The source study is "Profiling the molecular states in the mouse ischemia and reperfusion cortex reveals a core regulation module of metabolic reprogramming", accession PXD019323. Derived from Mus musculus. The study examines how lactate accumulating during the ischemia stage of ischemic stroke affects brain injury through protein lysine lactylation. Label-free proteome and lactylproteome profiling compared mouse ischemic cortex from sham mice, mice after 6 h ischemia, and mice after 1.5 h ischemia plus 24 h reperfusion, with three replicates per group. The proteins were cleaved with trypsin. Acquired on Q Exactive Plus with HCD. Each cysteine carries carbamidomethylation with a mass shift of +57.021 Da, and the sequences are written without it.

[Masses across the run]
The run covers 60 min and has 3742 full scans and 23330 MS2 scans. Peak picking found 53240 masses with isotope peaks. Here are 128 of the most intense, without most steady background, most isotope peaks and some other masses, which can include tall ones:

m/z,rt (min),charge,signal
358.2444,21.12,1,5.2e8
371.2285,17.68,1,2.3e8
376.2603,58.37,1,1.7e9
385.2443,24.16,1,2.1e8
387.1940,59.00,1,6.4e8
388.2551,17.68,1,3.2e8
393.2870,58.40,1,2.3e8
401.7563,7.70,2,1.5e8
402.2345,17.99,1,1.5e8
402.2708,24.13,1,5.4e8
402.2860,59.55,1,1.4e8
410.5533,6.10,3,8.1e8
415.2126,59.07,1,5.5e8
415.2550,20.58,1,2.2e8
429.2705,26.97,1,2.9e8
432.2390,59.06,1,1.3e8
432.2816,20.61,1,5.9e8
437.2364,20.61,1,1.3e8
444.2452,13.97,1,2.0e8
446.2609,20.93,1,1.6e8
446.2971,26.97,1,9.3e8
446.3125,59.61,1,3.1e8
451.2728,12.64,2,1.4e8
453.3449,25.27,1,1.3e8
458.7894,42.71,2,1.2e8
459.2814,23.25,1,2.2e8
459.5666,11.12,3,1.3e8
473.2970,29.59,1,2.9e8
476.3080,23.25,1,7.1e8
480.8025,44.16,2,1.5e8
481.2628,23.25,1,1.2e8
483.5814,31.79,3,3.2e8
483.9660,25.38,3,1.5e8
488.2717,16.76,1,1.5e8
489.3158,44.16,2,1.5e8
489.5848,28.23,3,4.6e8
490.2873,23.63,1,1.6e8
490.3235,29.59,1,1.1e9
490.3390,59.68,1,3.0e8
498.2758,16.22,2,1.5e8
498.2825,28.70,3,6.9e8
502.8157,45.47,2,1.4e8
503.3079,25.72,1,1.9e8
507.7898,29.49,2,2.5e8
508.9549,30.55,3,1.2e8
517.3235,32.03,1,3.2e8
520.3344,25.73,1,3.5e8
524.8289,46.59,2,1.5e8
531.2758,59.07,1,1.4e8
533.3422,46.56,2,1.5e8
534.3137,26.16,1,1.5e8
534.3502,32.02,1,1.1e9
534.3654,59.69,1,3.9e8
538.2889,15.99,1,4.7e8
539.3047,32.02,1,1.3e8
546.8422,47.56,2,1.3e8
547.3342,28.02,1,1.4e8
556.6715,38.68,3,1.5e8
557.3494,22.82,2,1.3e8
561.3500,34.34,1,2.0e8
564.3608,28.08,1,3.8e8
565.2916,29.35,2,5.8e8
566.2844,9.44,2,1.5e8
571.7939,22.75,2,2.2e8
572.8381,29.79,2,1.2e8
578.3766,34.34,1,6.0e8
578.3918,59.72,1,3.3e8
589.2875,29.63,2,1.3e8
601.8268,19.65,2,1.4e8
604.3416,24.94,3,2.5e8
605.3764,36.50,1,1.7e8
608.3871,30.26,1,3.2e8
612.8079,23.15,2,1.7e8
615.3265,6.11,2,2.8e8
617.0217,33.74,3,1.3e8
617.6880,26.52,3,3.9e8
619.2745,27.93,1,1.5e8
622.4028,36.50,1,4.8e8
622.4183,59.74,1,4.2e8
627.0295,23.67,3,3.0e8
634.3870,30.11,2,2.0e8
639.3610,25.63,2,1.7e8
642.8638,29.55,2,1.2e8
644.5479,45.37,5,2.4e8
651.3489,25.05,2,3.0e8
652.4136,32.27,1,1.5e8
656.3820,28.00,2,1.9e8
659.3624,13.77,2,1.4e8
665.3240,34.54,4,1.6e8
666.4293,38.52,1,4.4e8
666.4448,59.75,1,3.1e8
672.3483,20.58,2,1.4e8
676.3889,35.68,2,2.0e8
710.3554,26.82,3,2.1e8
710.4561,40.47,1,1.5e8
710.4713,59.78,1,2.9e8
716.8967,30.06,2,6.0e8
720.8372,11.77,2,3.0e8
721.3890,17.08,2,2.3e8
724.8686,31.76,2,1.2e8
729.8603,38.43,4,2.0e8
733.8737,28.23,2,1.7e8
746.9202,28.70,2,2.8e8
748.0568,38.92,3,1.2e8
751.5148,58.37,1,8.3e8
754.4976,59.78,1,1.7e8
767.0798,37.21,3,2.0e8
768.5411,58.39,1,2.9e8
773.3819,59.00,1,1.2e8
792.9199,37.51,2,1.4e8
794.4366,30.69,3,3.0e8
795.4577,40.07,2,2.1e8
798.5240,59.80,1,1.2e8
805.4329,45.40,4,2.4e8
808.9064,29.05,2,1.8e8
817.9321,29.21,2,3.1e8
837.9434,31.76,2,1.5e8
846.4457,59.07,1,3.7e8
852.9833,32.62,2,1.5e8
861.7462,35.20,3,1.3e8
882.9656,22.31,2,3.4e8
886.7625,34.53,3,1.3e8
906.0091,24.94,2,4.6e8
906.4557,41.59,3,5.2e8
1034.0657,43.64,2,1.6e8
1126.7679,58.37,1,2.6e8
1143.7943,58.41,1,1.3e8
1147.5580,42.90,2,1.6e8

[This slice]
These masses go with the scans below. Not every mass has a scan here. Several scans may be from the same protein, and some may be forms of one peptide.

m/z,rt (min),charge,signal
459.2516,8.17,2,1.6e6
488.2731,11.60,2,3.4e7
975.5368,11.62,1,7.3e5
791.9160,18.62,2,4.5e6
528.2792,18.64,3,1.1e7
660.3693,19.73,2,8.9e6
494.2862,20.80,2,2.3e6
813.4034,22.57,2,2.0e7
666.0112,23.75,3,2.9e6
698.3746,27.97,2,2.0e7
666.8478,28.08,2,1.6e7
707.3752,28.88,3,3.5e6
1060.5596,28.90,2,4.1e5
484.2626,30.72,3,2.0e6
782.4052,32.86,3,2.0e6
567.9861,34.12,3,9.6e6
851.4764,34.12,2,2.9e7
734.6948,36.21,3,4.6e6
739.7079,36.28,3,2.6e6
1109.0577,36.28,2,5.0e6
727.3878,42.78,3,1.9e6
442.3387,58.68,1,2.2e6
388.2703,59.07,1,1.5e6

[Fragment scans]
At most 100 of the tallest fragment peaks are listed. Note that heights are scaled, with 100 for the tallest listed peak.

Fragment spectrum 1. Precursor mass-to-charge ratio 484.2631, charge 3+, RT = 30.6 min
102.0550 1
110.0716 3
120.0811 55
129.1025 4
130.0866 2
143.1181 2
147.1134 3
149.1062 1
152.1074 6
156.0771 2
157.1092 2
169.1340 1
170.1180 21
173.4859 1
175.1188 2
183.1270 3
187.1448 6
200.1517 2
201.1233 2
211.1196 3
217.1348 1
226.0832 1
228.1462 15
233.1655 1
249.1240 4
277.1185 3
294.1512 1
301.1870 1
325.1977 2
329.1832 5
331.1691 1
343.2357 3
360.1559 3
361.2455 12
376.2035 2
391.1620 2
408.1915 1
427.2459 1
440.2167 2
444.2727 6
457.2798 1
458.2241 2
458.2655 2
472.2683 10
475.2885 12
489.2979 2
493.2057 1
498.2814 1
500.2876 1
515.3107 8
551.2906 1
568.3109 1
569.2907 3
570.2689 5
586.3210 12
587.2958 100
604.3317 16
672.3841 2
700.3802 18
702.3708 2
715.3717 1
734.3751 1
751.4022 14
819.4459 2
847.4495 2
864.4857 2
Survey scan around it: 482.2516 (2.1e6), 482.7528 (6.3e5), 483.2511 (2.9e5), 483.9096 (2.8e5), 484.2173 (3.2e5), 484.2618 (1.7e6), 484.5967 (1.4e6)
Peptide candidates:
1. RAPFDLFENK(hib)K | 90%
From: Heat shock protein HSP 90-beta (Hsp90ab1, P11499)
Fragment annotation: 102.0550 (Imm-E), 120.0811 (Imm-F), 129.1025 (y1-H2O), 130.0866 (y1-NH3), 147.1134 (y1), 200.1517 (a2), 211.1196 (b2-NH3), 228.1462 (b2), 249.1240 (int(FE-CO)), 277.1185 (int(FE)), 294.1512 (b5++), 301.1870 (int(NK(hib)-CO)), 325.1977 (b3), 329.1832 (int(NK(hib))), 343.2357 (y2-H2O), 360.1559 (int(PFD)), 361.2455 (y2), 376.2035 (y5++), 391.1620 (int(FEN)), 440.2167 (int(ENK(hib)-H2O)), 444.2727 (a4), 457.2798 (y3-H2O), 458.2241 (int(ENK(hib))), 458.2655 (y3-NH3), 472.2683 (b4), 475.2885 (y3), 569.2907 (b5-H2O), 570.2689 (b5-NH3), 586.3210 (y4-H2O), 587.2958 (b5), 604.3317 (y4), 672.3841 (a6), 700.3802 (b6), 734.3751 (y5-NH3), 751.4022 (y5), 847.4495 (b7), 864.4857 (y6)

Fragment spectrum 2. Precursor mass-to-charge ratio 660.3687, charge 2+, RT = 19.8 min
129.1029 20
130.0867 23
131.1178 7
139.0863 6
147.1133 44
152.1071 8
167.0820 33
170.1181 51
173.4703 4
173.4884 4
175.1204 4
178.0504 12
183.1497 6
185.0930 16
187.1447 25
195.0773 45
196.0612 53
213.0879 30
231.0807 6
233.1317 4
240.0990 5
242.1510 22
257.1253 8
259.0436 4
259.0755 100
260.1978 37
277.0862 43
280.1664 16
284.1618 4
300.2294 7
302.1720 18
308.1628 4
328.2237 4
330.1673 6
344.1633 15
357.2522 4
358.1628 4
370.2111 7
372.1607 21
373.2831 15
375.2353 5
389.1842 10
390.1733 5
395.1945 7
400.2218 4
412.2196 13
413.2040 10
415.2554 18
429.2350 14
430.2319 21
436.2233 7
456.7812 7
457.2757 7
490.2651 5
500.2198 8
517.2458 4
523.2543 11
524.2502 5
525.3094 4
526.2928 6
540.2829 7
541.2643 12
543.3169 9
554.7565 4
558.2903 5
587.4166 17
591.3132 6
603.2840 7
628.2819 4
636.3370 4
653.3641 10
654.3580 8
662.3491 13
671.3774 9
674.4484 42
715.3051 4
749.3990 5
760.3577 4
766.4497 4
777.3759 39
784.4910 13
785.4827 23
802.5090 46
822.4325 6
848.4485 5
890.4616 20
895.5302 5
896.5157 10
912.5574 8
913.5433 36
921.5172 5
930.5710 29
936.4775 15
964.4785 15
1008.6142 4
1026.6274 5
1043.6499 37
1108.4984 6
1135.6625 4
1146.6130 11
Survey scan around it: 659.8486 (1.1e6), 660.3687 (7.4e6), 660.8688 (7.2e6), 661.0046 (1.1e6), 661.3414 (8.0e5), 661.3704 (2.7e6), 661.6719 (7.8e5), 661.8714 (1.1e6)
Peptide candidates:
1. EM(ox)LQQSK(hib)ILK | 90%
From: Heat shock protein HSP 90-beta (Hsp90ab1, P11499) (or a close relative)
Fragment annotation: 129.1029 (y1-H2O), 130.0867 (y1-NH3), 147.1133 (y1), 213.0879 (b2-CH4SO), 242.1510 (int(LQ)), 257.1253 (int(QQ)), 259.0755 (b2-H2O), 260.1978 (y2), 277.0862 (b2), 284.1618 (int(SK(hib)-H2O)), 300.2294 (int(K(hib)I-CO)), 302.1720 (int(SK(hib))), 328.2237 (int(K(hib)I)), 370.2111 (int(LQQ)), 372.1607 (b3-H2O), 373.2831 (y3), 390.1733 (b3), 412.2196 (int(QSK(hib)-H2O)), 415.2554 (int(SK(hib)I)), 430.2319 (int(QSK(hib))), 456.7812 (y7-H2O++), 457.2757 (y7-NH3++), 500.2198 (b4-H2O), 517.2458 (int(M(ox)LQQ)), 543.3169 (int(QSK(hib)I)), 558.2903 (int(QQSK(hib))), 587.4166 (y4), 628.2819 (b5-H2O), 674.4484 (y5), 715.3051 (b6-H2O), 784.4910 (y6-H2O), 785.4827 (y6-NH3), 802.5090 (y6), 912.5574 (y7-H2O), 913.5433 (y7-NH3), 930.5710 (y7), 1026.6274 (y8-NH3), 1043.6499 (y8)

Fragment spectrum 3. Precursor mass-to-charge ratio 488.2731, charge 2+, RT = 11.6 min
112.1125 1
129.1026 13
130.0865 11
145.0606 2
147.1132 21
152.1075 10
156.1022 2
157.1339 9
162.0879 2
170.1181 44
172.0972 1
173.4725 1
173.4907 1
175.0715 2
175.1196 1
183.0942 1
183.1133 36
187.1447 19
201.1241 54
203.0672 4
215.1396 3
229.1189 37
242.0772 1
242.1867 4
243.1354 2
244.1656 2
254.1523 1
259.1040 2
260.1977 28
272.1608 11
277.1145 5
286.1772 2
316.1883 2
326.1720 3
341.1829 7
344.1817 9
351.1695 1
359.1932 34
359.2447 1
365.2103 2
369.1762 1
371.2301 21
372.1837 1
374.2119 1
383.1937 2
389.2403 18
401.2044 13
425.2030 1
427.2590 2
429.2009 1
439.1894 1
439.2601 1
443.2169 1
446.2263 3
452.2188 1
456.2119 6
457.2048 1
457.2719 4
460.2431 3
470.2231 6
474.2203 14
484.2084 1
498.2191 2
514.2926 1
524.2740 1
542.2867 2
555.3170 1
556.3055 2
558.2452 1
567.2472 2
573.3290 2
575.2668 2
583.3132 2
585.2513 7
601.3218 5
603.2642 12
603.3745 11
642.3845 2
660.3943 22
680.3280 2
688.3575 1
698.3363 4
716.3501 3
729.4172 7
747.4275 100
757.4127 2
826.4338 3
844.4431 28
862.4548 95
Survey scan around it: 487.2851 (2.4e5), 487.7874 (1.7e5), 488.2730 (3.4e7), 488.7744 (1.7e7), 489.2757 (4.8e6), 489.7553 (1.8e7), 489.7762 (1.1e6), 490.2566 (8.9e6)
Peptide candidates:
1. LDSGK(hib)ELK | 90%
From: Heat shock protein HSP 90-beta (Hsp90ab1, P11499)
Fragment annotation: 129.1026 (y1-H2O), 130.0865 (y1-NH3), 145.0606 (int(SG)), 147.1132 (y1), 175.0715 (int(DS-CO)), 201.1241 (a2), 203.0672 (int(DS)), 215.1396 (int(EL-CO)), 229.1189 (b2), 242.1867 (y2-H2O), 243.1354 (int(EL)), 244.1656 (int(GK(hib)-CO)), 260.1977 (y2), 272.1608 (int(GK(hib))), 316.1883 (int(K(hib)E-CO)), 326.1720 (int(K(hib)E-H2O)), 341.1829 (int(SGK(hib)-H2O)), 344.1817 (int(K(hib)E)), 359.1932 (int(SGK(hib))), 365.2103 (y6-H2O++), 371.2301 (y3-H2O), 383.1937 (int(GK(hib)E-H2O)), 389.2403 (y3), 401.2044 (int(GK(hib)E)), 474.2203 (int(DSGK(hib))), 514.2926 (int(GK(hib)EL)), 603.3745 (y4), 642.3845 (y5-H2O), 660.3943 (y5), 688.3575 (a6), 698.3363 (b6-H2O), 716.3501 (b6), 729.4172 (y6-H2O), 747.4275 (y6), 844.4431 (y7-H2O), 862.4548 (y7)

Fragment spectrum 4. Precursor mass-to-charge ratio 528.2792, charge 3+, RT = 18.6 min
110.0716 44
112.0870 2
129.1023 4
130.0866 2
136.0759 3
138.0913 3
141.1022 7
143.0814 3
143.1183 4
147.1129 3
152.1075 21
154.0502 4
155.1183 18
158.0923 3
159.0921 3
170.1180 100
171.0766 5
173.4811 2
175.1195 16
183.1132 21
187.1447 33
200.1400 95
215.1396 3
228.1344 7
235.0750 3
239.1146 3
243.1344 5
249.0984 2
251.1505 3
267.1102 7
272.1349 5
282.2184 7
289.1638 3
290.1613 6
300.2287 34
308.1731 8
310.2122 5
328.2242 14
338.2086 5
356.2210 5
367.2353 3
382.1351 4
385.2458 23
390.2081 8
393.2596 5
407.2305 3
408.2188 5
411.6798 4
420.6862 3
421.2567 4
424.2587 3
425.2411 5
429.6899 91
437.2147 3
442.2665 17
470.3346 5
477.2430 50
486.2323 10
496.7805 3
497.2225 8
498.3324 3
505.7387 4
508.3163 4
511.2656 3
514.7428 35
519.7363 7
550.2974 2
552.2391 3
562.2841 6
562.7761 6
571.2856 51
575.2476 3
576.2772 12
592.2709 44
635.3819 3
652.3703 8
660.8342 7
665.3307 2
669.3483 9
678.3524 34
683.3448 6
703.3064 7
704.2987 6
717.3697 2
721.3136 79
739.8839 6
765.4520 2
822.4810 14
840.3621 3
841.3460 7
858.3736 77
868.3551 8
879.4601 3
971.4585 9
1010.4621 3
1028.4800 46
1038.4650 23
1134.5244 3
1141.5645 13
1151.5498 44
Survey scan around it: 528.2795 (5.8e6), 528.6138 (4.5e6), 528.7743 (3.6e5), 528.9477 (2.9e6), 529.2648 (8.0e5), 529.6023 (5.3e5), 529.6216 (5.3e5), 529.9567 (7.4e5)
Peptide candidates:
1. NLK(hib)LGIHEDSTNR | 90%
From: Heat shock protein HSP 90-beta (Hsp90ab1, P11499)
Fragment annotation: 110.0716 (Imm-H), 112.0870 (Imm-R-NH3), 158.0923 (y1-NH3), 175.1195 (y1), 200.1400 (a2), 228.1344 (b2), 239.1146 (int(HE-CO)), 249.0984 (int(HE-H2O)), 251.1505 (int(IH)), 267.1102 (int(HE)), 272.1349 (y2-NH3), 289.1638 (y2), 300.2287 (int(LK(hib)-CO)), 308.1731 (int(GIH)), 328.2242 (int(LK(hib))), 382.1351 (int(HED)), 385.2458 (int(K(hib)LG)), 390.2081 (y3), 420.6862 (y7-H2O++), 421.2567 (int(LGIH)), 424.2587 (b3-H2O), 425.2411 (b3-NH3), 429.6899 (y7++), 437.2147 (int(GIHE)), 442.2665 (b3), 477.2430 (y4), 486.2323 (y8++), 498.3324 (int(LK(hib)LG)), 505.7387 (y9-H2O++), 514.7428 (y9++), 562.2841 (y10-H2O++), 562.7761 (y10-NH3++), 571.2856 (y10++), 575.2476 (y5-NH3), 592.2709 (y5), 669.3483 (y11-H2O++), 678.3524 (y11++), 703.3064 (y6-H2O), 721.3136 (y6), 840.3621 (y7-H2O), 841.3460 (y7-NH3), 858.3736 (y7), 971.4585 (y8), 1010.4621 (y9-H2O), 1028.4800 (y9), 1141.5645 (y10)

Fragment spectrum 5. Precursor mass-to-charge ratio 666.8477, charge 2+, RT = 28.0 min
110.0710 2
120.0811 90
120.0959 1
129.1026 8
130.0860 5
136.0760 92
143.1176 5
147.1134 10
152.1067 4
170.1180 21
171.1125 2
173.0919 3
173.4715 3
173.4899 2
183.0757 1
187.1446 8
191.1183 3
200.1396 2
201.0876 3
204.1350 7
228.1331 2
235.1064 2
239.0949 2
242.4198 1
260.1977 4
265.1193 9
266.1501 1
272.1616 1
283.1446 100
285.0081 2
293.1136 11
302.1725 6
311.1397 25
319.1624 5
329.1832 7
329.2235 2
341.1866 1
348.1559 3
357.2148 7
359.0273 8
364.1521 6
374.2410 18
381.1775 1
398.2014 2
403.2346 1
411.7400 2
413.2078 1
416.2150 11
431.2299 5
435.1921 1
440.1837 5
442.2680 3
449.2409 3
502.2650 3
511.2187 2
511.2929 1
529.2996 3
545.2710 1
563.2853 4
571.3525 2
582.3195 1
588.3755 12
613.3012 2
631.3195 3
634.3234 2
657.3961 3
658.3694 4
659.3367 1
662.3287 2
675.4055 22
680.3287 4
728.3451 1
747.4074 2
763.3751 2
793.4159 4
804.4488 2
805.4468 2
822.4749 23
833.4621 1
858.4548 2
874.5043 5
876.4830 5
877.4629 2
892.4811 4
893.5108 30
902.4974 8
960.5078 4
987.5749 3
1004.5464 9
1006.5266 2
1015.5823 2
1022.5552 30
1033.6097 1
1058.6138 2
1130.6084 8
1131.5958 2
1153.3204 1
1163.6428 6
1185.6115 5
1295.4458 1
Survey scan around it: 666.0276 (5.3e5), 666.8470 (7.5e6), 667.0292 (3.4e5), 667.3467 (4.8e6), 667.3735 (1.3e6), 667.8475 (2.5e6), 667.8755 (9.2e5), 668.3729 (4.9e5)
Peptide candidates:
1. FYEAFSK(hib)NLK | 90%
From: Heat shock protein HSP 90-beta (Hsp90ab1, P11499)
Fragment annotation: 120.0811 (Imm-F), 129.1026 (y1-H2O), 130.0860 (y1-NH3), 136.0760 (Imm-Y), 147.1134 (y1), 173.0919 (int(EA-CO)), 183.0757 (int(EA-H2O)), 200.1396 (int(NL-CO)), 201.0876 (int(EA)), 228.1331 (int(NL)), 235.1064 (int(FS)), 260.1977 (y2), 265.1193 (int(YE-CO)), 283.1446 (a2), 293.1136 (int(YE)), 302.1725 (int(SK(hib))), 311.1397 (b2), 329.1832 (int(K(hib)N)), 348.1559 (int(EAF)), 357.2148 (y3-NH3), 364.1521 (int(YEA)), 374.2410 (y3), 398.2014 (int(SK(hib)N-H2O)), 411.7400 (y6++), 416.2150 (int(SK(hib)N)), 431.2299 (int(FSK(hib)-H2O)), 435.1921 (int(EAFS)), 440.1837 (b3), 442.2680 (int(K(hib)NL)), 449.2409 (int(FSK(hib))), 511.2187 (b4), 529.2996 (int(SK(hib)NL)), 563.2853 (int(FSK(hib)N)), 571.3525 (y4-NH3), 588.3755 (y4), 657.3961 (y5-H2O), 675.4055 (y5), 805.4468 (y6-NH3), 822.4749 (y6), 876.4830 (y7-NH3), 893.5108 (y7), 1004.5464 (y8-H2O), 1022.5552 (y8), 1185.6115 (y9)

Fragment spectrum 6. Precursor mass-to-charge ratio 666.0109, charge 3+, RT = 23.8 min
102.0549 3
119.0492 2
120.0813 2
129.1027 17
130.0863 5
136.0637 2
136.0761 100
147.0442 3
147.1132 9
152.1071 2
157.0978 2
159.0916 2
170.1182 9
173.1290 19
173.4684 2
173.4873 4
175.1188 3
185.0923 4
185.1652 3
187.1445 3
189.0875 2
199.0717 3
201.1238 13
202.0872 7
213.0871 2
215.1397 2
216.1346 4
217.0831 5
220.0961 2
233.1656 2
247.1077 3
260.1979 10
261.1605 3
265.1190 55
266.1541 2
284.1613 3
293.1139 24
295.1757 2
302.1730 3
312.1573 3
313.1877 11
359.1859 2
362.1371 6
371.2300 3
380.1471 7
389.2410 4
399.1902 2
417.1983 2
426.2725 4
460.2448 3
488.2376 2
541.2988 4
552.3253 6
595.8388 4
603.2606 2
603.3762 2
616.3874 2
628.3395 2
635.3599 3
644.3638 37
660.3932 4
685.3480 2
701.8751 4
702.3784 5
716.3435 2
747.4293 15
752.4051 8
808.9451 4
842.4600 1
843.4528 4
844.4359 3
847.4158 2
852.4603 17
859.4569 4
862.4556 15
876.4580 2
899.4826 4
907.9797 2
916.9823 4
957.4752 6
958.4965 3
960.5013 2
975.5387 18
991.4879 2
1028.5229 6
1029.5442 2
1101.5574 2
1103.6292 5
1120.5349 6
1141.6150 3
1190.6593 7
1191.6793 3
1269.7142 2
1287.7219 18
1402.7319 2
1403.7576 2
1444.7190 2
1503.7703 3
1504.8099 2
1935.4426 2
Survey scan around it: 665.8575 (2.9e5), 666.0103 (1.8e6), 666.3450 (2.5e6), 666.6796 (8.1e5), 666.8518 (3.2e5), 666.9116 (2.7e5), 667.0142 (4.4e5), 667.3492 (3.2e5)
Compared with scan 3, this peptide measures about 1020.48 Da heavier. Recurring here: that scan's y1, y2, y3, y4, y5, y6 and y7.
Peptide candidates:
1. YESLTDPSKLDSGK(hib)ELK | 90%
From: Heat shock protein HSP 90-beta (Hsp90ab1, P11499)
Fragment annotation: 102.0549 (Imm-E), 129.1027 (y1-H2O), 130.0863 (y1-NH3), 136.0761 (Imm-Y), 147.1132 (y1), 157.0978 (int(PS-CO)), 173.1290 (int(SL-CO)), 185.0923 (int(PS)), 187.1445 (int(LT-CO)), 189.0875 (int(ES-CO)), 199.0717 (int(ES-H2O)), 201.1238 (int(SL)), 213.0871 (int(DP)), 215.1397 (int(LT)), 216.1346 (int(SK)), 217.0831 (int(ES)), 260.1979 (y2), 265.1190 (a2), 284.1613 (int(SLT-H2O)), 293.1139 (b2), 295.1757 (int(PSK-H2O)), 302.1730 (int(SLT)), 313.1877 (int(PSK)), 362.1371 (b3-H2O), 371.2300 (y3-H2O), 380.1471 (b3), 389.2410 (y3), 417.1983 (int(SLTD)), 426.2725 (int(PSKL)), 488.2376 (int(SGK(hib)E)), 541.2988 (int(PSKLD)), 552.3253 (y9++), 595.8388 (y10++), 603.3762 (y4), 635.3599 (y11-H2O++), 644.3638 (y11++), 660.3932 (y5), 701.8751 (y12++), 702.3784 (y12++ 13C), 747.4293 (y6), 752.4051 (y13++), 808.9451 (y14++), 843.4528 (y15-H2O++), 844.4359 (y7-H2O), 852.4603 (y15++), 862.4556 (y7), 907.9797 (y16-H2O++), 916.9823 (y16++), 975.5387 (y8), 1103.6292 (y9), 1190.6593 (y10), 1269.7142 (y11-H2O), 1287.7219 (y11)

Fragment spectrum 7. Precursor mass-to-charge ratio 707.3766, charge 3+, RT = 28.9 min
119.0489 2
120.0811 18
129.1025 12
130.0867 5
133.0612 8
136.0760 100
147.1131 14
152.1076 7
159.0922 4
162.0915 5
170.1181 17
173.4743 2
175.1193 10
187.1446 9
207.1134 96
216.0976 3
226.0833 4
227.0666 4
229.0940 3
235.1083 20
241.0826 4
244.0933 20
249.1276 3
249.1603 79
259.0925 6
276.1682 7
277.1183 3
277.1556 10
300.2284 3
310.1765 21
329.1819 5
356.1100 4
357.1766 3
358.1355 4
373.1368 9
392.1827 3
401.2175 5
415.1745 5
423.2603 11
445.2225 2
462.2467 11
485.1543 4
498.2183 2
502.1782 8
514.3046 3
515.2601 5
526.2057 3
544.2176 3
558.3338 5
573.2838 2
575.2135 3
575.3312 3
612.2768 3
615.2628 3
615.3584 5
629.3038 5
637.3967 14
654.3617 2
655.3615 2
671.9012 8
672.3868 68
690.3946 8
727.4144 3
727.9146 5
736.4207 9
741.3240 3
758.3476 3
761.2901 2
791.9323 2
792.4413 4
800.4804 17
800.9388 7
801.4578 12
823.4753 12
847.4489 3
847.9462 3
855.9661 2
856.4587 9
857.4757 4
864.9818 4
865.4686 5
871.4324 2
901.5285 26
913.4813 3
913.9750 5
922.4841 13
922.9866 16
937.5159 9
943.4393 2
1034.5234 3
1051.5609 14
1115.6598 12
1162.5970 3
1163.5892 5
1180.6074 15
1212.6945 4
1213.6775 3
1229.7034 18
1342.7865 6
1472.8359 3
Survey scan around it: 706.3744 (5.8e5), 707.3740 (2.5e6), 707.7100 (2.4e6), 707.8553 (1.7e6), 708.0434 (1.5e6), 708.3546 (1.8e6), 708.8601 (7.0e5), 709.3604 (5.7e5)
Peptide candidates:
1. YIDQEELNK(hib)TKPIWTR | 90%
From: Heat shock protein HSP 90-beta (Hsp90ab1, P11499) (or a close relative)
Fragment annotation: 136.0760 (Imm-Y), 159.0922 (Imm-W), 175.1193 (y1), 216.0976 (int(DQ-CO)), 241.0826 (int(EE-H2O)), 244.0933 (int(DQ)), 249.1603 (a2), 259.0925 (int(EE)), 276.1682 (y2), 277.1556 (b2), 329.1819 (int(NK(hib))), 357.1766 (int(IDQ)), 373.1368 (int(DQE)), 392.1827 (b3), 401.2175 (int(IWT)), 445.2225 (y3-NH3), 462.2467 (y3), 502.1782 (int(DQEE)), 558.3338 (y8++), 575.3312 (y4), 615.3584 (y9++), 655.3615 (y5-NH3), 671.9012 (y10++), 672.3868 (y5), 727.4144 (y11-H2O++), 727.9146 (y11-H2O++ 13C), 736.4207 (y11++), 791.9323 (y12-H2O++), 792.4413 (y12-H2O++ 13C), 800.4804 (y6), 800.9388 (y12++), 855.9661 (y13-H2O++), 856.4587 (y13-NH3++), 901.5285 (y7), 913.4813 (y14-H2O++), 913.9750 (b14-H2O++), 922.4841 (y14++), 922.9866 (b14++), 1115.6598 (y8), 1229.7034 (y9), 1342.7865 (y10)

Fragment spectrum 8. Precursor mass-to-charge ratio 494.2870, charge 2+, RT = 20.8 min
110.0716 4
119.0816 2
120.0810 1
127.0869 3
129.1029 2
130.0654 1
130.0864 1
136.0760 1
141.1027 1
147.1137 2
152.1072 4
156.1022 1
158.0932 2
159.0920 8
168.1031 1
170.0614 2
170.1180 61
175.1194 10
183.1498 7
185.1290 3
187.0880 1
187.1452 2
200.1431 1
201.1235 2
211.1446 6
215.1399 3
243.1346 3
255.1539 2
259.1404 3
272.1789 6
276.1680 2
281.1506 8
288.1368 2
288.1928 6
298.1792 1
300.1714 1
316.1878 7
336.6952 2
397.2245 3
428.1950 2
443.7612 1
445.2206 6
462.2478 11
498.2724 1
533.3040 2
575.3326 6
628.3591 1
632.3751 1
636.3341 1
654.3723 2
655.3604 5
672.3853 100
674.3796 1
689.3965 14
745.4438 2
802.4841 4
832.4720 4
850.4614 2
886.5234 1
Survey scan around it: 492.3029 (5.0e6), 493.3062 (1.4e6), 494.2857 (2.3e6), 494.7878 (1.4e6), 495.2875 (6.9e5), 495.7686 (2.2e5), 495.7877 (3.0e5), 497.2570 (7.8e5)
Relative to scan 7, the neutral mass is about 1132.55 Da lighter. Shared peaks include scan 7's y1, y2, y3, y4 and y5.
Peptide candidates:
1. TK(hib)PIWTR | 90%
From: Heat shock protein HSP 90-beta (Hsp90ab1, P11499) (or a close relative)
Fragment annotation: 158.0932 (y1-NH3), 159.0920 (Imm-W), 175.1194 (y1), 183.1498 (int(PI-CO)), 211.1446 (int(PI)), 255.1539 (b4-NH3++), 259.1404 (y2-NH3), 272.1789 (int(IW-CO)), 276.1680 (y2), 288.1368 (int(WT)), 288.1928 (a2), 298.1792 (b2-H2O), 300.1714 (int(IW)), 316.1878 (b2), 336.6952 (y5++), 397.2245 (int(PIW)), 443.7612 (y6++), 445.2206 (y3-NH3), 462.2478 (y3), 498.2724 (int(PIWT)), 575.3326 (y4), 654.3723 (y5-H2O), 655.3604 (y5-NH3), 672.3853 (y5), 886.5234 (y6)

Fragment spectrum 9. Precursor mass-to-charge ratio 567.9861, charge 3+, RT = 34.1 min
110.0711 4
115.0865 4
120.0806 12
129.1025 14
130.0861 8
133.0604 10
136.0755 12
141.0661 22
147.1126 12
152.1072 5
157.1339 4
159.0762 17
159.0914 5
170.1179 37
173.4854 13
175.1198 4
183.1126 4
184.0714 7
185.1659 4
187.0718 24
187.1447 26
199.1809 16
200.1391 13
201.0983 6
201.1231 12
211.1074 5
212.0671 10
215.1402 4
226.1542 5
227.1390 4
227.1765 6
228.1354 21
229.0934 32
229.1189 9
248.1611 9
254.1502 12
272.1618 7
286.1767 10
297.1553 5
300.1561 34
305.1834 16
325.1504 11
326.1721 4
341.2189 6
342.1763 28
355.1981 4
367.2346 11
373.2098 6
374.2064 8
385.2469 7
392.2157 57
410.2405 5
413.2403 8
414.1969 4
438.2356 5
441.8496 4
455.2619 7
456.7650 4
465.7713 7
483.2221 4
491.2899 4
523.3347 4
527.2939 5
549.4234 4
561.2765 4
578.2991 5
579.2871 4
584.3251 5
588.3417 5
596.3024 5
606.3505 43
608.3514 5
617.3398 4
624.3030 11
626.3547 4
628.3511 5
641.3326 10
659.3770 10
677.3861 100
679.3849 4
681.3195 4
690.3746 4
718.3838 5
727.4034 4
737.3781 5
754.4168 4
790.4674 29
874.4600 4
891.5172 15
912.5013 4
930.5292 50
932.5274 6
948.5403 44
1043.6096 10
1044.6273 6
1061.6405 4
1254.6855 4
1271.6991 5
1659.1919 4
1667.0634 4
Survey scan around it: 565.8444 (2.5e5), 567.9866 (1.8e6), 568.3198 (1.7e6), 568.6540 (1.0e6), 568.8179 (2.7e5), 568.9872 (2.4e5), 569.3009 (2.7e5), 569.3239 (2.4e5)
Peptide candidates:
1. ADLINNLGTIAK(hib)SGTK | 90%
From: Heat shock protein HSP 90-beta (Hsp90ab1, P11499) (or a close relative)
Fragment annotation: 129.1025 (y1-H2O), 130.0861 (y1-NH3), 147.1126 (y1), 159.0762 (a2), 187.0718 (b2), 187.1447 (int(TI-CO)), 199.1809 (int(LI-CO)), 200.1391 (int(IN-CO)), 201.0983 (int(NN-CO)), 201.1231 (int(DL-CO)), 215.1402 (int(TI)), 227.1765 (int(LI)), 228.1354 (int(IN)), 229.0934 (int(NN)), 229.1189 (int(DL)), 248.1611 (y2), 272.1618 (a3), 286.1767 (int(AK(hib))), 300.1561 (b3), 305.1834 (y3), 341.2189 (int(LIN)), 342.1763 (int(INN)), 355.1981 (int(AK(hib)S-H2O)), 373.2098 (int(AK(hib)S)), 374.2064 (y4-H2O), 385.2469 (a4), 392.2157 (y4), 413.2403 (b4), 455.2619 (int(LINN)), 465.7713 (y9-H2O++), 588.3417 (y11++), 606.3505 (y5), 624.3030 (b6-NH3), 641.3326 (b6), 659.3770 (y6-H2O), 677.3861 (y6), 690.3746 (b13-H2O++), 737.3781 (b7-NH3), 754.4168 (b7), 790.4674 (y7), 891.5172 (y8), 930.5292 (y9-H2O), 948.5403 (y9), 1043.6096 (y10-H2O), 1061.6405 (y10), 1271.6991 (y12-H2O)

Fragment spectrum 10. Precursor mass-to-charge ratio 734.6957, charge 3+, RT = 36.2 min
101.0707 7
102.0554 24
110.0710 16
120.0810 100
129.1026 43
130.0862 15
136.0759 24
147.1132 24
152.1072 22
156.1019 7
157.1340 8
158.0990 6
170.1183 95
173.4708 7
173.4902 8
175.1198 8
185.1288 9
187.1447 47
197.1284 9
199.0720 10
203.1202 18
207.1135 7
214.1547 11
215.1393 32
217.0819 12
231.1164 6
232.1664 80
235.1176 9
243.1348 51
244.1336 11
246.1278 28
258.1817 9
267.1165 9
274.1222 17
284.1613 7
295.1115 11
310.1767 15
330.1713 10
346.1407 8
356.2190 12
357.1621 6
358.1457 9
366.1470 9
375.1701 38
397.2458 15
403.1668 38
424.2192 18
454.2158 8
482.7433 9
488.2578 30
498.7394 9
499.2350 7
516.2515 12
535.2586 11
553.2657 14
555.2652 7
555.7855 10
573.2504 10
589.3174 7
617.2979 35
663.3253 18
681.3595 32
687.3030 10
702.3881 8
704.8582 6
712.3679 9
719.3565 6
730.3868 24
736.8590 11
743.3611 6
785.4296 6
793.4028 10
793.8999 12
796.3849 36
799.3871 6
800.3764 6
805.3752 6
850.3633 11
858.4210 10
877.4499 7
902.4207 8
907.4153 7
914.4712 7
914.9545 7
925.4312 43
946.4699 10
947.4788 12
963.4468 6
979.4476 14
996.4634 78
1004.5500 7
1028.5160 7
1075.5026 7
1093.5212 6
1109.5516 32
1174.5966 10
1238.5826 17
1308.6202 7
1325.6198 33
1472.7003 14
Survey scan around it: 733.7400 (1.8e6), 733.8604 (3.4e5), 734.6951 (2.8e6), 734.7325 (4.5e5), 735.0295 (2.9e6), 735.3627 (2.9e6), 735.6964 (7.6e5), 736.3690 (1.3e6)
Peptide candidates:
1. K(hib)CLELFSELAEDKENYK | 90%
From: Heat shock protein HSP 90-beta (Hsp90ab1, P11499)
Fragment annotation: 102.0554 (Imm-E), 120.0810 (Imm-F), 129.1026 (y1-H2O), 130.0862 (y1-NH3), 136.0759 (Imm-Y), 147.1132 (y1), 157.1340 (int(LA-CO)), 185.1288 (int(LA)), 187.1447 (a1), 199.0720 (int(SE-H2O)), 215.1393 (int(LE-CO)), 217.0819 (int(SE)), 243.1348 (int(LE)), 246.1278 (int(CL-CO)), 274.1222 (int(CL)), 310.1767 (y2), 356.2190 (int(LEL)), 357.1621 (b2-H2O), 358.1457 (b2-NH3), 375.1701 (b2), 403.1668 (int(CLE)), 424.2192 (y3), 454.2158 (y7-H2O++), 482.7433 (b7++), 488.2578 (b3), 498.7394 (y8++), 516.2515 (int(CLEL)), 535.2586 (y4-H2O), 553.2657 (y4), 617.2979 (b4), 663.3253 (y11++), 681.3595 (y5), 702.3881 (a5), 712.3679 (b5-H2O), 730.3868 (b5), 736.8590 (y12++), 793.4028 (y13++), 793.8999 (y13++ 13C), 796.3849 (y6), 877.4499 (b6), 907.4153 (y7-H2O), 914.4712 (y15++), 925.4312 (y7), 946.4699 (b7-H2O), 947.4788 (b7-H2O 13C), 979.4476 (y8-NH3), 996.4634 (y8), 1075.5026 (b8-H2O), 1093.5212 (b8), 1109.5516 (y9), 1238.5826 (y10), 1308.6202 (y11-NH3), 1325.6198 (y11), 1472.7003 (y12)

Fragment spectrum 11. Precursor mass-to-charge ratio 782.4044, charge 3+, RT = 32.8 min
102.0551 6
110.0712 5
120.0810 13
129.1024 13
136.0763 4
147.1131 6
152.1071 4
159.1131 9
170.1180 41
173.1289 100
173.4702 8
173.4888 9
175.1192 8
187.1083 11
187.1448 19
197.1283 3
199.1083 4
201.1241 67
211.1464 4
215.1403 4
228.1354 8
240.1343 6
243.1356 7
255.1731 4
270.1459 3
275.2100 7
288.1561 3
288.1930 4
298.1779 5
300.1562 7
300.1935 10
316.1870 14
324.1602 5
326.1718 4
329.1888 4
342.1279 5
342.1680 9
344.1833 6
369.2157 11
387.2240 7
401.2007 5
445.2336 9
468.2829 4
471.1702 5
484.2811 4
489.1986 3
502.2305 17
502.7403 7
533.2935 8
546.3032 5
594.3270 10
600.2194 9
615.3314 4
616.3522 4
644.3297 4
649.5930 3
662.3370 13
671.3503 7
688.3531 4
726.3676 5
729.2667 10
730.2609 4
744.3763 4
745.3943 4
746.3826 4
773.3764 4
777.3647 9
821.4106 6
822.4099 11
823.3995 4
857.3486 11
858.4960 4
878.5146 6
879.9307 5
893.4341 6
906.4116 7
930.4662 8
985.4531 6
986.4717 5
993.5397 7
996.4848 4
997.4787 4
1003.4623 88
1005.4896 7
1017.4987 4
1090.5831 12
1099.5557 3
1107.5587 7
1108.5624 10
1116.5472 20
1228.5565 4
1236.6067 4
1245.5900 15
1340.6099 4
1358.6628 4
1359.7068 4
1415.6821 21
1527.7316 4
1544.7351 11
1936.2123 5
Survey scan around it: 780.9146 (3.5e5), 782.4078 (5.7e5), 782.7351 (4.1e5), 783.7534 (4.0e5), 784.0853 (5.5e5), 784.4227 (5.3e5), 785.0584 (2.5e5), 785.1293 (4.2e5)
Peptide candidates:
1. SLVSVTK(hib)EGLELPEDEEEKK | 90%
From: Heat shock protein HSP 90-beta (Hsp90ab1, P11499)
Fragment annotation: 102.0551 (Imm-E), 129.1024 (y1-H2O), 147.1131 (y1), 159.1131 (int(VS-CO)), 173.1289 (a2), 187.1083 (int(VS)), 201.1241 (b2), 211.1464 (int(LP)), 215.1403 (int(LE-CO)), 243.1356 (int(LE)), 270.1459 (int(SVT-H2O)), 275.2100 (y2), 288.1561 (int(SVT)), 288.1930 (int(TK(hib)-CO)), 298.1779 (int(TK(hib)-H2O)), 300.1562 (int(EGL)), 300.1935 (b3), 316.1870 (int(TK(hib))), 326.1718 (int(K(hib)E-H2O)), 342.1279 (int(PED)), 344.1833 (int(K(hib)E)), 369.2157 (b4-H2O), 387.2240 (b4), 401.2007 (int(K(hib)EG)), 445.2336 (int(TK(hib)E)), 468.2829 (b5-H2O), 471.1702 (int(PEDE)), 502.2305 (y8++), 533.2935 (y4), 600.2194 (int(PEDEE)), 615.3314 (b11++), 644.3297 (y5-H2O), 662.3370 (y5), 777.3647 (y6), 879.9307 (y14++), 906.4116 (y7), 930.4662 (y15++), 985.4531 (y8-H2O), 1003.4623 (y8), 1116.5472 (y9), 1228.5565 (y10-NH3), 1245.5900 (y10), 1358.6628 (y11), 1415.6821 (y12), 1527.7316 (y13-NH3), 1544.7351 (y13)

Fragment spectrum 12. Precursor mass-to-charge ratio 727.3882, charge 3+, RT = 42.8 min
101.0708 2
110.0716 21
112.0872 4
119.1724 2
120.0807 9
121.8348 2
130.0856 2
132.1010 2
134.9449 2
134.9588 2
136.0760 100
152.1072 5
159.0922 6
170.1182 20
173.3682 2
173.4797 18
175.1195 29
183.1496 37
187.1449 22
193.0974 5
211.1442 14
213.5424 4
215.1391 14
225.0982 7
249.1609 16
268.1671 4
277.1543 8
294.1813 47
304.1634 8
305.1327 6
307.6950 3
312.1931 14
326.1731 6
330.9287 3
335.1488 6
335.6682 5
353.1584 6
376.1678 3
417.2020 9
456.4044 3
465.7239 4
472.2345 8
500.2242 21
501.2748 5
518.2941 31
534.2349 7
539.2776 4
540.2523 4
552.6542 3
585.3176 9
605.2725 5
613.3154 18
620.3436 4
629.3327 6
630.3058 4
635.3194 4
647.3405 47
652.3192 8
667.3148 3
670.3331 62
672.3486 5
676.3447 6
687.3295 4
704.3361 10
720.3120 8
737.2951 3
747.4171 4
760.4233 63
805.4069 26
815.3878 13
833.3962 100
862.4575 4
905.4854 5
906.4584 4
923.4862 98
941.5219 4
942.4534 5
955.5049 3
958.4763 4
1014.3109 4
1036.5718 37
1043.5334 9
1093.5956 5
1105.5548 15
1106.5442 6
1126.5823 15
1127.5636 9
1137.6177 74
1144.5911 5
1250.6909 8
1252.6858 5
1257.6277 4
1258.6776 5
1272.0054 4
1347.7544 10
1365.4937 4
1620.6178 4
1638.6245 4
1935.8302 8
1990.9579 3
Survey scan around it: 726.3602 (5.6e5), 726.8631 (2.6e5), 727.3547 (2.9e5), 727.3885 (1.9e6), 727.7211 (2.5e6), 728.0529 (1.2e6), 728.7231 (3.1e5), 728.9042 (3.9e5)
Peptide candidates:
1. HSQFIGYPITLYLEK(hib)ER | 90%
From: Heat shock protein HSP 90-beta (Hsp90ab1, P11499)
Fragment annotation: 101.0708 (Imm-Q), 110.0716 (Imm-H), 112.0872 (Imm-R-NH3), 120.0807 (Imm-F), 136.0760 (Imm-Y), 175.1195 (y1), 183.1496 (int(PI-CO)), 187.1449 (int(IT-CO)), 211.1442 (int(PI)), 215.1391 (int(IT)), 225.0982 (b2), 249.1609 (int(LY-CO)), 277.1543 (int(LY)), 294.1813 (int(PIT-H2O)), 304.1634 (y2), 312.1931 (int(PIT)), 335.1488 (b3-H2O), 335.6682 (b6++), 353.1584 (b3), 417.2020 (b7++), 465.7239 (b8++), 472.2345 (a4), 500.2242 (b4), 518.2941 (y3), 585.3176 (a5), 613.3154 (b5), 629.3327 (b11++), 630.3058 (y4-NH3), 647.3405 (y4), 652.3192 (b6-H2O), 670.3331 (b6), 760.4233 (y5), 805.4069 (a7), 815.3878 (b7-H2O), 833.3962 (b7), 905.4854 (y6-H2O), 906.4584 (y6-NH3), 923.4862 (y6), 1036.5718 (y7), 1043.5334 (b9), 1126.5823 (b10-H2O), 1127.5636 (b10-NH3), 1137.6177 (y8), 1144.5911 (b10), 1250.6909 (y9), 1347.7544 (y10)

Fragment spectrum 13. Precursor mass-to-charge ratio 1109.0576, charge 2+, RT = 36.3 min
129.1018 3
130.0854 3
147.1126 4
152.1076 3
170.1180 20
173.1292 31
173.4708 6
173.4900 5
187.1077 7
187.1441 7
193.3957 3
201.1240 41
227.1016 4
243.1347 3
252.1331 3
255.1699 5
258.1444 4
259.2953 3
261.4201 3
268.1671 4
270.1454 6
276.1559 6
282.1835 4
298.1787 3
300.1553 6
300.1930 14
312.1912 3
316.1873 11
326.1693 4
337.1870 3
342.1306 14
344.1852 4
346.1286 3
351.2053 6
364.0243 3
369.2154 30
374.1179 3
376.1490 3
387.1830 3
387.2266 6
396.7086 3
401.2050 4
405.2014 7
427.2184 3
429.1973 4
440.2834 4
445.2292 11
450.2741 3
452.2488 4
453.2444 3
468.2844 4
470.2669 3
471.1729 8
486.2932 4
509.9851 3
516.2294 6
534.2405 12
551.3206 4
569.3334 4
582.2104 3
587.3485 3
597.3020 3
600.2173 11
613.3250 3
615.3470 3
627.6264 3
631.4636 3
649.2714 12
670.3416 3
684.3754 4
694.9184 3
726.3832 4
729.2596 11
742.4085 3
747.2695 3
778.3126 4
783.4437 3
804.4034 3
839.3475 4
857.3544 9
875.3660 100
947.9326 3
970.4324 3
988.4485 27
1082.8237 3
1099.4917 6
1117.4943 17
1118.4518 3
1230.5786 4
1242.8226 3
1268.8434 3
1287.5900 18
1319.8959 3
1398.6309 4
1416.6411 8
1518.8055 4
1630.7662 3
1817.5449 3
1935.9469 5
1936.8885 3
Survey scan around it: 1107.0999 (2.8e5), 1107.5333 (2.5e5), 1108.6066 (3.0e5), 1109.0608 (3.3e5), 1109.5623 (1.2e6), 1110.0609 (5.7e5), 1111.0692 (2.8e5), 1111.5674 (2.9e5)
Relative to scan 11, this peptide measures about 128.09 Da lighter. Shared peaks include scan 11's b2, b3, b4 and y1. Moved by the same mass: scan 11's y4 to 405.2014 (y3 here), y5 to 534.2405 (y4 here), y6 to 649.2714 (y5 here), y7 to 778.3126 (y6 here), y8 to 875.3660 (y7 here).
Peptide candidates:
1. SLVSVTK(hib)EGLELPEDEEEK | 90%
From: Heat shock protein HSP 90-beta (Hsp90ab1, P11499)
Fragment annotation: 129.1018 (y1-H2O), 130.0854 (y1-NH3), 147.1126 (y1), 173.1292 (a2), 187.1077 (int(VS)), 201.1240 (b2), 227.1016 (int(PE)), 243.1347 (int(LE)), 258.1444 (y2-H2O), 276.1559 (y2), 282.1835 (b3-H2O), 298.1787 (int(TK(hib)-H2O)), 300.1553 (int(EGL)), 300.1930 (b3), 316.1873 (int(TK(hib))), 326.1693 (int(K(hib)E-H2O)), 342.1306 (int(PED)), 344.1852 (int(K(hib)E)), 369.2154 (b4-H2O), 374.1179 (int(EDE)), 387.2266 (b4), 401.2050 (int(K(hib)EG)), 405.2014 (y3), 427.2184 (int(TK(hib)E-H2O)), 429.1973 (int(EGLE)), 445.2292 (int(TK(hib)E)), 468.2844 (b5-H2O), 471.1729 (int(PEDE)), 486.2932 (b5), 516.2294 (y4-H2O), 534.2405 (y4), 569.3334 (b6-H2O), 587.3485 (b6), 600.2173 (int(PEDEE)), 649.2714 (y5), 729.2596 (int(PEDEEE)), 778.3126 (y6), 857.3544 (y7-H2O), 875.3660 (y7), 970.4324 (y8-H2O), 988.4485 (y8), 1099.4917 (y9-H2O), 1117.4943 (y9), 1230.5786 (y10), 1287.5900 (y11), 1398.6309 (y12-H2O), 1416.6411 (y12), 1630.7662 (y13)

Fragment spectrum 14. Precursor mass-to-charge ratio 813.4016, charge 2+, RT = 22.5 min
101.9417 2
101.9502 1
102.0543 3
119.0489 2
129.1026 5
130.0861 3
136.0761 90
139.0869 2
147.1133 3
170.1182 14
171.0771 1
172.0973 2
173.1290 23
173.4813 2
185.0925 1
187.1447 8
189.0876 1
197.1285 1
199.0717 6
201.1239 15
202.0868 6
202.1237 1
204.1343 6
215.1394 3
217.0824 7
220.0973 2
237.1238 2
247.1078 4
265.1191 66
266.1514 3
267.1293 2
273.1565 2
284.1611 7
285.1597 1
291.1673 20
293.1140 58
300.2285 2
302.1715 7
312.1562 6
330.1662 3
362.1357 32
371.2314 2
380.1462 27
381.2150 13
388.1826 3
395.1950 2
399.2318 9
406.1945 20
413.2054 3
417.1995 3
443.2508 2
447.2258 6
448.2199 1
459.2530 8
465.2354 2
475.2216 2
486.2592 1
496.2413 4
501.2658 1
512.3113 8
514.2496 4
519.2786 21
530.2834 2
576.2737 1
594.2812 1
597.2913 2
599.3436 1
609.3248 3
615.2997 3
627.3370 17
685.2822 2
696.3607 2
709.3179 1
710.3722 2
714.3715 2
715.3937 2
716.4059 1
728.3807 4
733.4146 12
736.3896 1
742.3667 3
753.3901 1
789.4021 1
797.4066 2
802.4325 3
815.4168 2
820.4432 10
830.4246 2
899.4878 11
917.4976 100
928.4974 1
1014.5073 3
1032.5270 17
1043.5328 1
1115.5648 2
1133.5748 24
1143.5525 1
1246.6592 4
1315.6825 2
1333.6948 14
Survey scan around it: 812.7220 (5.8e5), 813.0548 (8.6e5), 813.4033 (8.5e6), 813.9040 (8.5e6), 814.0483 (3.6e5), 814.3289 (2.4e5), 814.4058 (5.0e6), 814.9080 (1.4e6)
Against scan 6, this peptide measures about 370.22 Da lighter. The peaks in common include scan 6's b2, b3 and y1. Moved by the same mass, divided by the ion's charge: that scan's y9 to 733.4146 (y6 here), y10 to 820.4432 (y7 here), y11 to 917.4976 (y8 here), y11++ to 459.2530 (y8++ here).
Peptide candidates:
1. YESLTDPSK(hib)LDSGK | 90%
From: Heat shock protein HSP 90-beta (Hsp90ab1, P11499) (or a close relative)
Fragment annotation: 102.0543 (Imm-E), 129.1026 (y1-H2O), 130.0861 (y1-NH3), 136.0761 (Imm-Y), 147.1133 (y1), 173.1290 (int(SL-CO)), 185.0925 (int(PS)), 187.1447 (int(LT-CO)), 189.0876 (int(ES-CO)), 197.1285 (int(LT-H2O)), 199.0717 (int(ES-H2O)), 201.1239 (int(SL)), 204.1343 (y2), 215.1394 (int(LT)), 217.0824 (int(ES)), 265.1191 (a2), 273.1565 (y3-H2O), 284.1611 (int(SK(hib)-H2O)), 291.1673 (y3), 293.1140 (b2), 302.1715 (int(SK(hib))), 312.1562 (int(ESL-H2O)), 330.1662 (int(ESL)), 362.1357 (b3-H2O), 380.1462 (b3), 388.1826 (y4-H2O), 406.1945 (y4), 417.1995 (int(SLTD)), 443.2508 (int(K(hib)LD)), 459.2530 (y8++), 475.2216 (b4-H2O), 501.2658 (y5-H2O), 512.3113 (int(PSK(hib)L)), 514.2496 (int(DPSK(hib))), 519.2786 (y5), 530.2834 (int(SK(hib)LD)), 576.2737 (b5-H2O), 594.2812 (b5), 627.3370 (int(PSK(hib)LD)), 714.3715 (int(PSK(hib)LDS)), 715.3937 (y6-H2O), 733.4146 (y6), 802.4325 (y7-H2O), 820.4432 (y7), 899.4878 (y8-H2O), 917.4976 (y8), 1014.5073 (y9-H2O), 1032.5270 (y9), 1115.5648 (y10-H2O), 1133.5748 (y10), 1246.6592 (y11), 1315.6825 (y12-H2O), 1333.6948 (y12)

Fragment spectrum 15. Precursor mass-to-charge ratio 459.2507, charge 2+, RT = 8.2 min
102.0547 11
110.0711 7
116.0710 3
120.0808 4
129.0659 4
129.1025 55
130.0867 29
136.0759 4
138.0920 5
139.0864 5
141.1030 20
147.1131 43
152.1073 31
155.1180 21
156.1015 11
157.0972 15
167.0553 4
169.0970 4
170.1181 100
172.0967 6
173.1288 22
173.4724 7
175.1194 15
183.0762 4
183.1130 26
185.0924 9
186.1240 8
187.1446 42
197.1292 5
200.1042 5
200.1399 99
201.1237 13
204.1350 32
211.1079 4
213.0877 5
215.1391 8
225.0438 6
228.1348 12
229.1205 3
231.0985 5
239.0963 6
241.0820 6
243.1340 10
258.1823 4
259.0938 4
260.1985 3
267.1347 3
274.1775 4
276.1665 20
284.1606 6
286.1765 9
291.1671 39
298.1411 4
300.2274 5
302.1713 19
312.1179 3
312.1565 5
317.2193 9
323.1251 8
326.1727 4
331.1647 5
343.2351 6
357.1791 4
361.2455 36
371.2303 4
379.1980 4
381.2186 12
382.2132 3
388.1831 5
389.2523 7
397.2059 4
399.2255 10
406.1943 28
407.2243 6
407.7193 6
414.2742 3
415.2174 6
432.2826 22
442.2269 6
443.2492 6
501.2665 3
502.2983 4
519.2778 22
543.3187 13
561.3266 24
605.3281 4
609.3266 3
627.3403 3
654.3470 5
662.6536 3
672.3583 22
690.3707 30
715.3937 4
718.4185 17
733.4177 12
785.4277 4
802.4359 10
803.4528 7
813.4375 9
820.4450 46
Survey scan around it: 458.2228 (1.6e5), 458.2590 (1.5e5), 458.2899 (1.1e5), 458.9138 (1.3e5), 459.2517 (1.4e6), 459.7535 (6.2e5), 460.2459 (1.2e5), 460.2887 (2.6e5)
Relative to scan 14, the neutral mass is about 708.30 Da lighter. Shared peaks include scan 14's y1, y2, y3, y4, y5, y6 and y7.
Peptide candidates:
1. PSK(hib)LDSGK | 90%
From: Heat shock protein HSP 90-beta (Hsp90ab1, P11499) (or a close relative)
Fragment annotation: 129.1025 (y1-H2O), 130.0867 (y1-NH3), 147.1131 (y1), 157.0972 (a2), 185.0924 (b2), 186.1240 (y2-H2O), 204.1350 (y2), 291.1671 (y3), 371.2303 (a3), 381.2186 (b3-H2O), 388.1831 (y4-H2O), 399.2255 (b3), 406.1943 (y4), 443.2492 (int(K(hib)LD)), 501.2665 (y5-H2O), 519.2778 (y5), 609.3266 (b5-H2O), 627.3403 (b5), 715.3937 (y6-H2O), 733.4177 (y6), 802.4359 (y7-H2O), 820.4450 (y7)

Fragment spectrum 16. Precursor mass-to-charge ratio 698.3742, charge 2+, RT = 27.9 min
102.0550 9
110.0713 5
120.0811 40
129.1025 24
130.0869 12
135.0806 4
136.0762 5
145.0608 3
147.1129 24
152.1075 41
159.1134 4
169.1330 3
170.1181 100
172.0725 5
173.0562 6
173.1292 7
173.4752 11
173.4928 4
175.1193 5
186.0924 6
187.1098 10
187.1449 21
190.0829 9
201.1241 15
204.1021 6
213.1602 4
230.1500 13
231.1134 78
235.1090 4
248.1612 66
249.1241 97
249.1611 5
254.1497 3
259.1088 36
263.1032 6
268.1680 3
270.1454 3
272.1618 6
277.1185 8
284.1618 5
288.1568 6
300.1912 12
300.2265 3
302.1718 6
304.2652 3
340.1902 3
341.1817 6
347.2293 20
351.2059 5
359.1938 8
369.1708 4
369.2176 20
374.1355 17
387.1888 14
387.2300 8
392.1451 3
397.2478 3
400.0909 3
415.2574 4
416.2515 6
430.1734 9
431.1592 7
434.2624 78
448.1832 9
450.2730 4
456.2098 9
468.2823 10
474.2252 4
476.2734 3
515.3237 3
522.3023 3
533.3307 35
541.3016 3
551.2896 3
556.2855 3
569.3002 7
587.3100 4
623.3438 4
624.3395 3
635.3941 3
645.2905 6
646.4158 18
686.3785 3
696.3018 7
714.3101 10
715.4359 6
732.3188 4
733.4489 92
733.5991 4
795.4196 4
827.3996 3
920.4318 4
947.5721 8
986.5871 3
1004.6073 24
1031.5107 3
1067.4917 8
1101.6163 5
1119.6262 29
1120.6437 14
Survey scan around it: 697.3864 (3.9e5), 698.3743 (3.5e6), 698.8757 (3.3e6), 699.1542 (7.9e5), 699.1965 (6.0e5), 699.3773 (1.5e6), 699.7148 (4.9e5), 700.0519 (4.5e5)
Peptide candidates:
1. EFDGK(hib)SLVSVTK | 90%
From: Heat shock protein HSP 90-beta (Hsp90ab1, P11499)
Fragment annotation: 102.0550 (a1), 120.0811 (Imm-F), 129.1025 (y1-H2O), 130.0869 (y1-NH3), 145.0608 (int(DG-CO)), 147.1129 (y1), 159.1134 (int(VS-CO)), 173.0562 (int(DG)), 173.1292 (int(SL-CO)), 187.1098 (int(VS)), 201.1241 (int(SL)), 213.1602 (int(LV)), 230.1500 (y2-H2O), 235.1090 (int(FD-CO)), 248.1612 (y2), 249.1241 (a2), 259.1088 (b2-H2O), 263.1032 (int(FD)), 270.1454 (int(SVT-H2O)), 272.1618 (int(GK(hib))), 277.1185 (b2), 284.1618 (int(K(hib)S-H2O)), 288.1568 (int(SVT)), 300.1912 (int(SLV)), 302.1718 (int(K(hib)S)), 341.1817 (int(GK(hib)S-H2O)), 347.2293 (y3), 359.1938 (int(GK(hib)S)), 374.1355 (b3-H2O), 387.1888 (int(DGK(hib))), 392.1451 (b3), 397.2478 (int(K(hib)SL-H2O)), 415.2574 (int(K(hib)SL)), 416.2515 (y4-H2O), 431.1592 (b4-H2O), 434.2624 (y4), 515.3237 (y5-H2O), 533.3307 (y5), 645.2905 (b5-H2O), 646.4158 (y6), 715.4359 (y7-H2O), 732.3188 (b6-H2O), 733.4489 (y7), 947.5721 (y8), 986.5871 (y9-H2O), 1004.6073 (y9), 1031.5107 (b9-H2O), 1101.6163 (y10-H2O), 1119.6262 (y10)

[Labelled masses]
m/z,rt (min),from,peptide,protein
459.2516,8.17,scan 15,PSK(hib)LDSGK,Hsp90ab1 (or a close relative)
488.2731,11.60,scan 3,LDSGK(hib)ELK,Hsp90ab1
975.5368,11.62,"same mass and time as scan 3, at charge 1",LDSGK(hib)ELK,Hsp90ab1
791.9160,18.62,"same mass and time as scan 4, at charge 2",NLK(hib)LGIHEDSTNR,Hsp90ab1
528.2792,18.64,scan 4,NLK(hib)LGIHEDSTNR,Hsp90ab1
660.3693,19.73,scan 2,EM(ox)LQQSK(hib)ILK,Hsp90ab1 (or a close relative)
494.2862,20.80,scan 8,TK(hib)PIWTR,Hsp90ab1 (or a close relative)
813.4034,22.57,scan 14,YESLTDPSK(hib)LDSGK,Hsp90ab1 (or a close relative)
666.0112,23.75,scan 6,YESLTDPSKLDSGK(hib)ELK,Hsp90ab1
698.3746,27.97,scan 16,EFDGK(hib)SLVSVTK,Hsp90ab1
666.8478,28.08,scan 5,FYEAFSK(hib)NLK,Hsp90ab1
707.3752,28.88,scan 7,YIDQEELNK(hib)TKPIWTR,Hsp90ab1 (or a close relative)
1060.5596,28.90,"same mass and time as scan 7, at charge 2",YIDQEELNK(hib)TKPIWTR,Hsp90ab1 (or a close relative)
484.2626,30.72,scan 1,RAPFDLFENK(hib)K,Hsp90ab1
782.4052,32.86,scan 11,SLVSVTK(hib)EGLELPEDEEEKK,Hsp90ab1
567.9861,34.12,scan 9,ADLINNLGTIAK(hib)SGTK,Hsp90ab1 (or a close relative)
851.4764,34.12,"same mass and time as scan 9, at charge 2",ADLINNLGTIAK(hib)SGTK,Hsp90ab1 (or a close relative)
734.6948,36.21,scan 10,K(hib)CLELFSELAEDKENYK,Hsp90ab1
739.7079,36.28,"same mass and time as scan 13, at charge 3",SLVSVTK(hib)EGLELPEDEEEK,Hsp90ab1
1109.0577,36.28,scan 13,SLVSVTK(hib)EGLELPEDEEEK,Hsp90ab1
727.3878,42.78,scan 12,HSQFIGYPITLYLEK(hib)ER,Hsp90ab1
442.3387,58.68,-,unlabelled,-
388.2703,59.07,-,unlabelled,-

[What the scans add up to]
- Scans 1, 2, 3, 4, 5, 6, 7, 8, 9, 10, 11, 12, 13, 14, 15 and 16: 16 peptides of Heat shock protein HSP 90-beta (Hsp90ab1, P11499). These scans cover residues 56-72, 96-111, 205-221, 276-291, 338-348, 393-402, 411-427, 429-448 and 527-551 of its 724 residues. 6 of the peptides could also come from a close relative.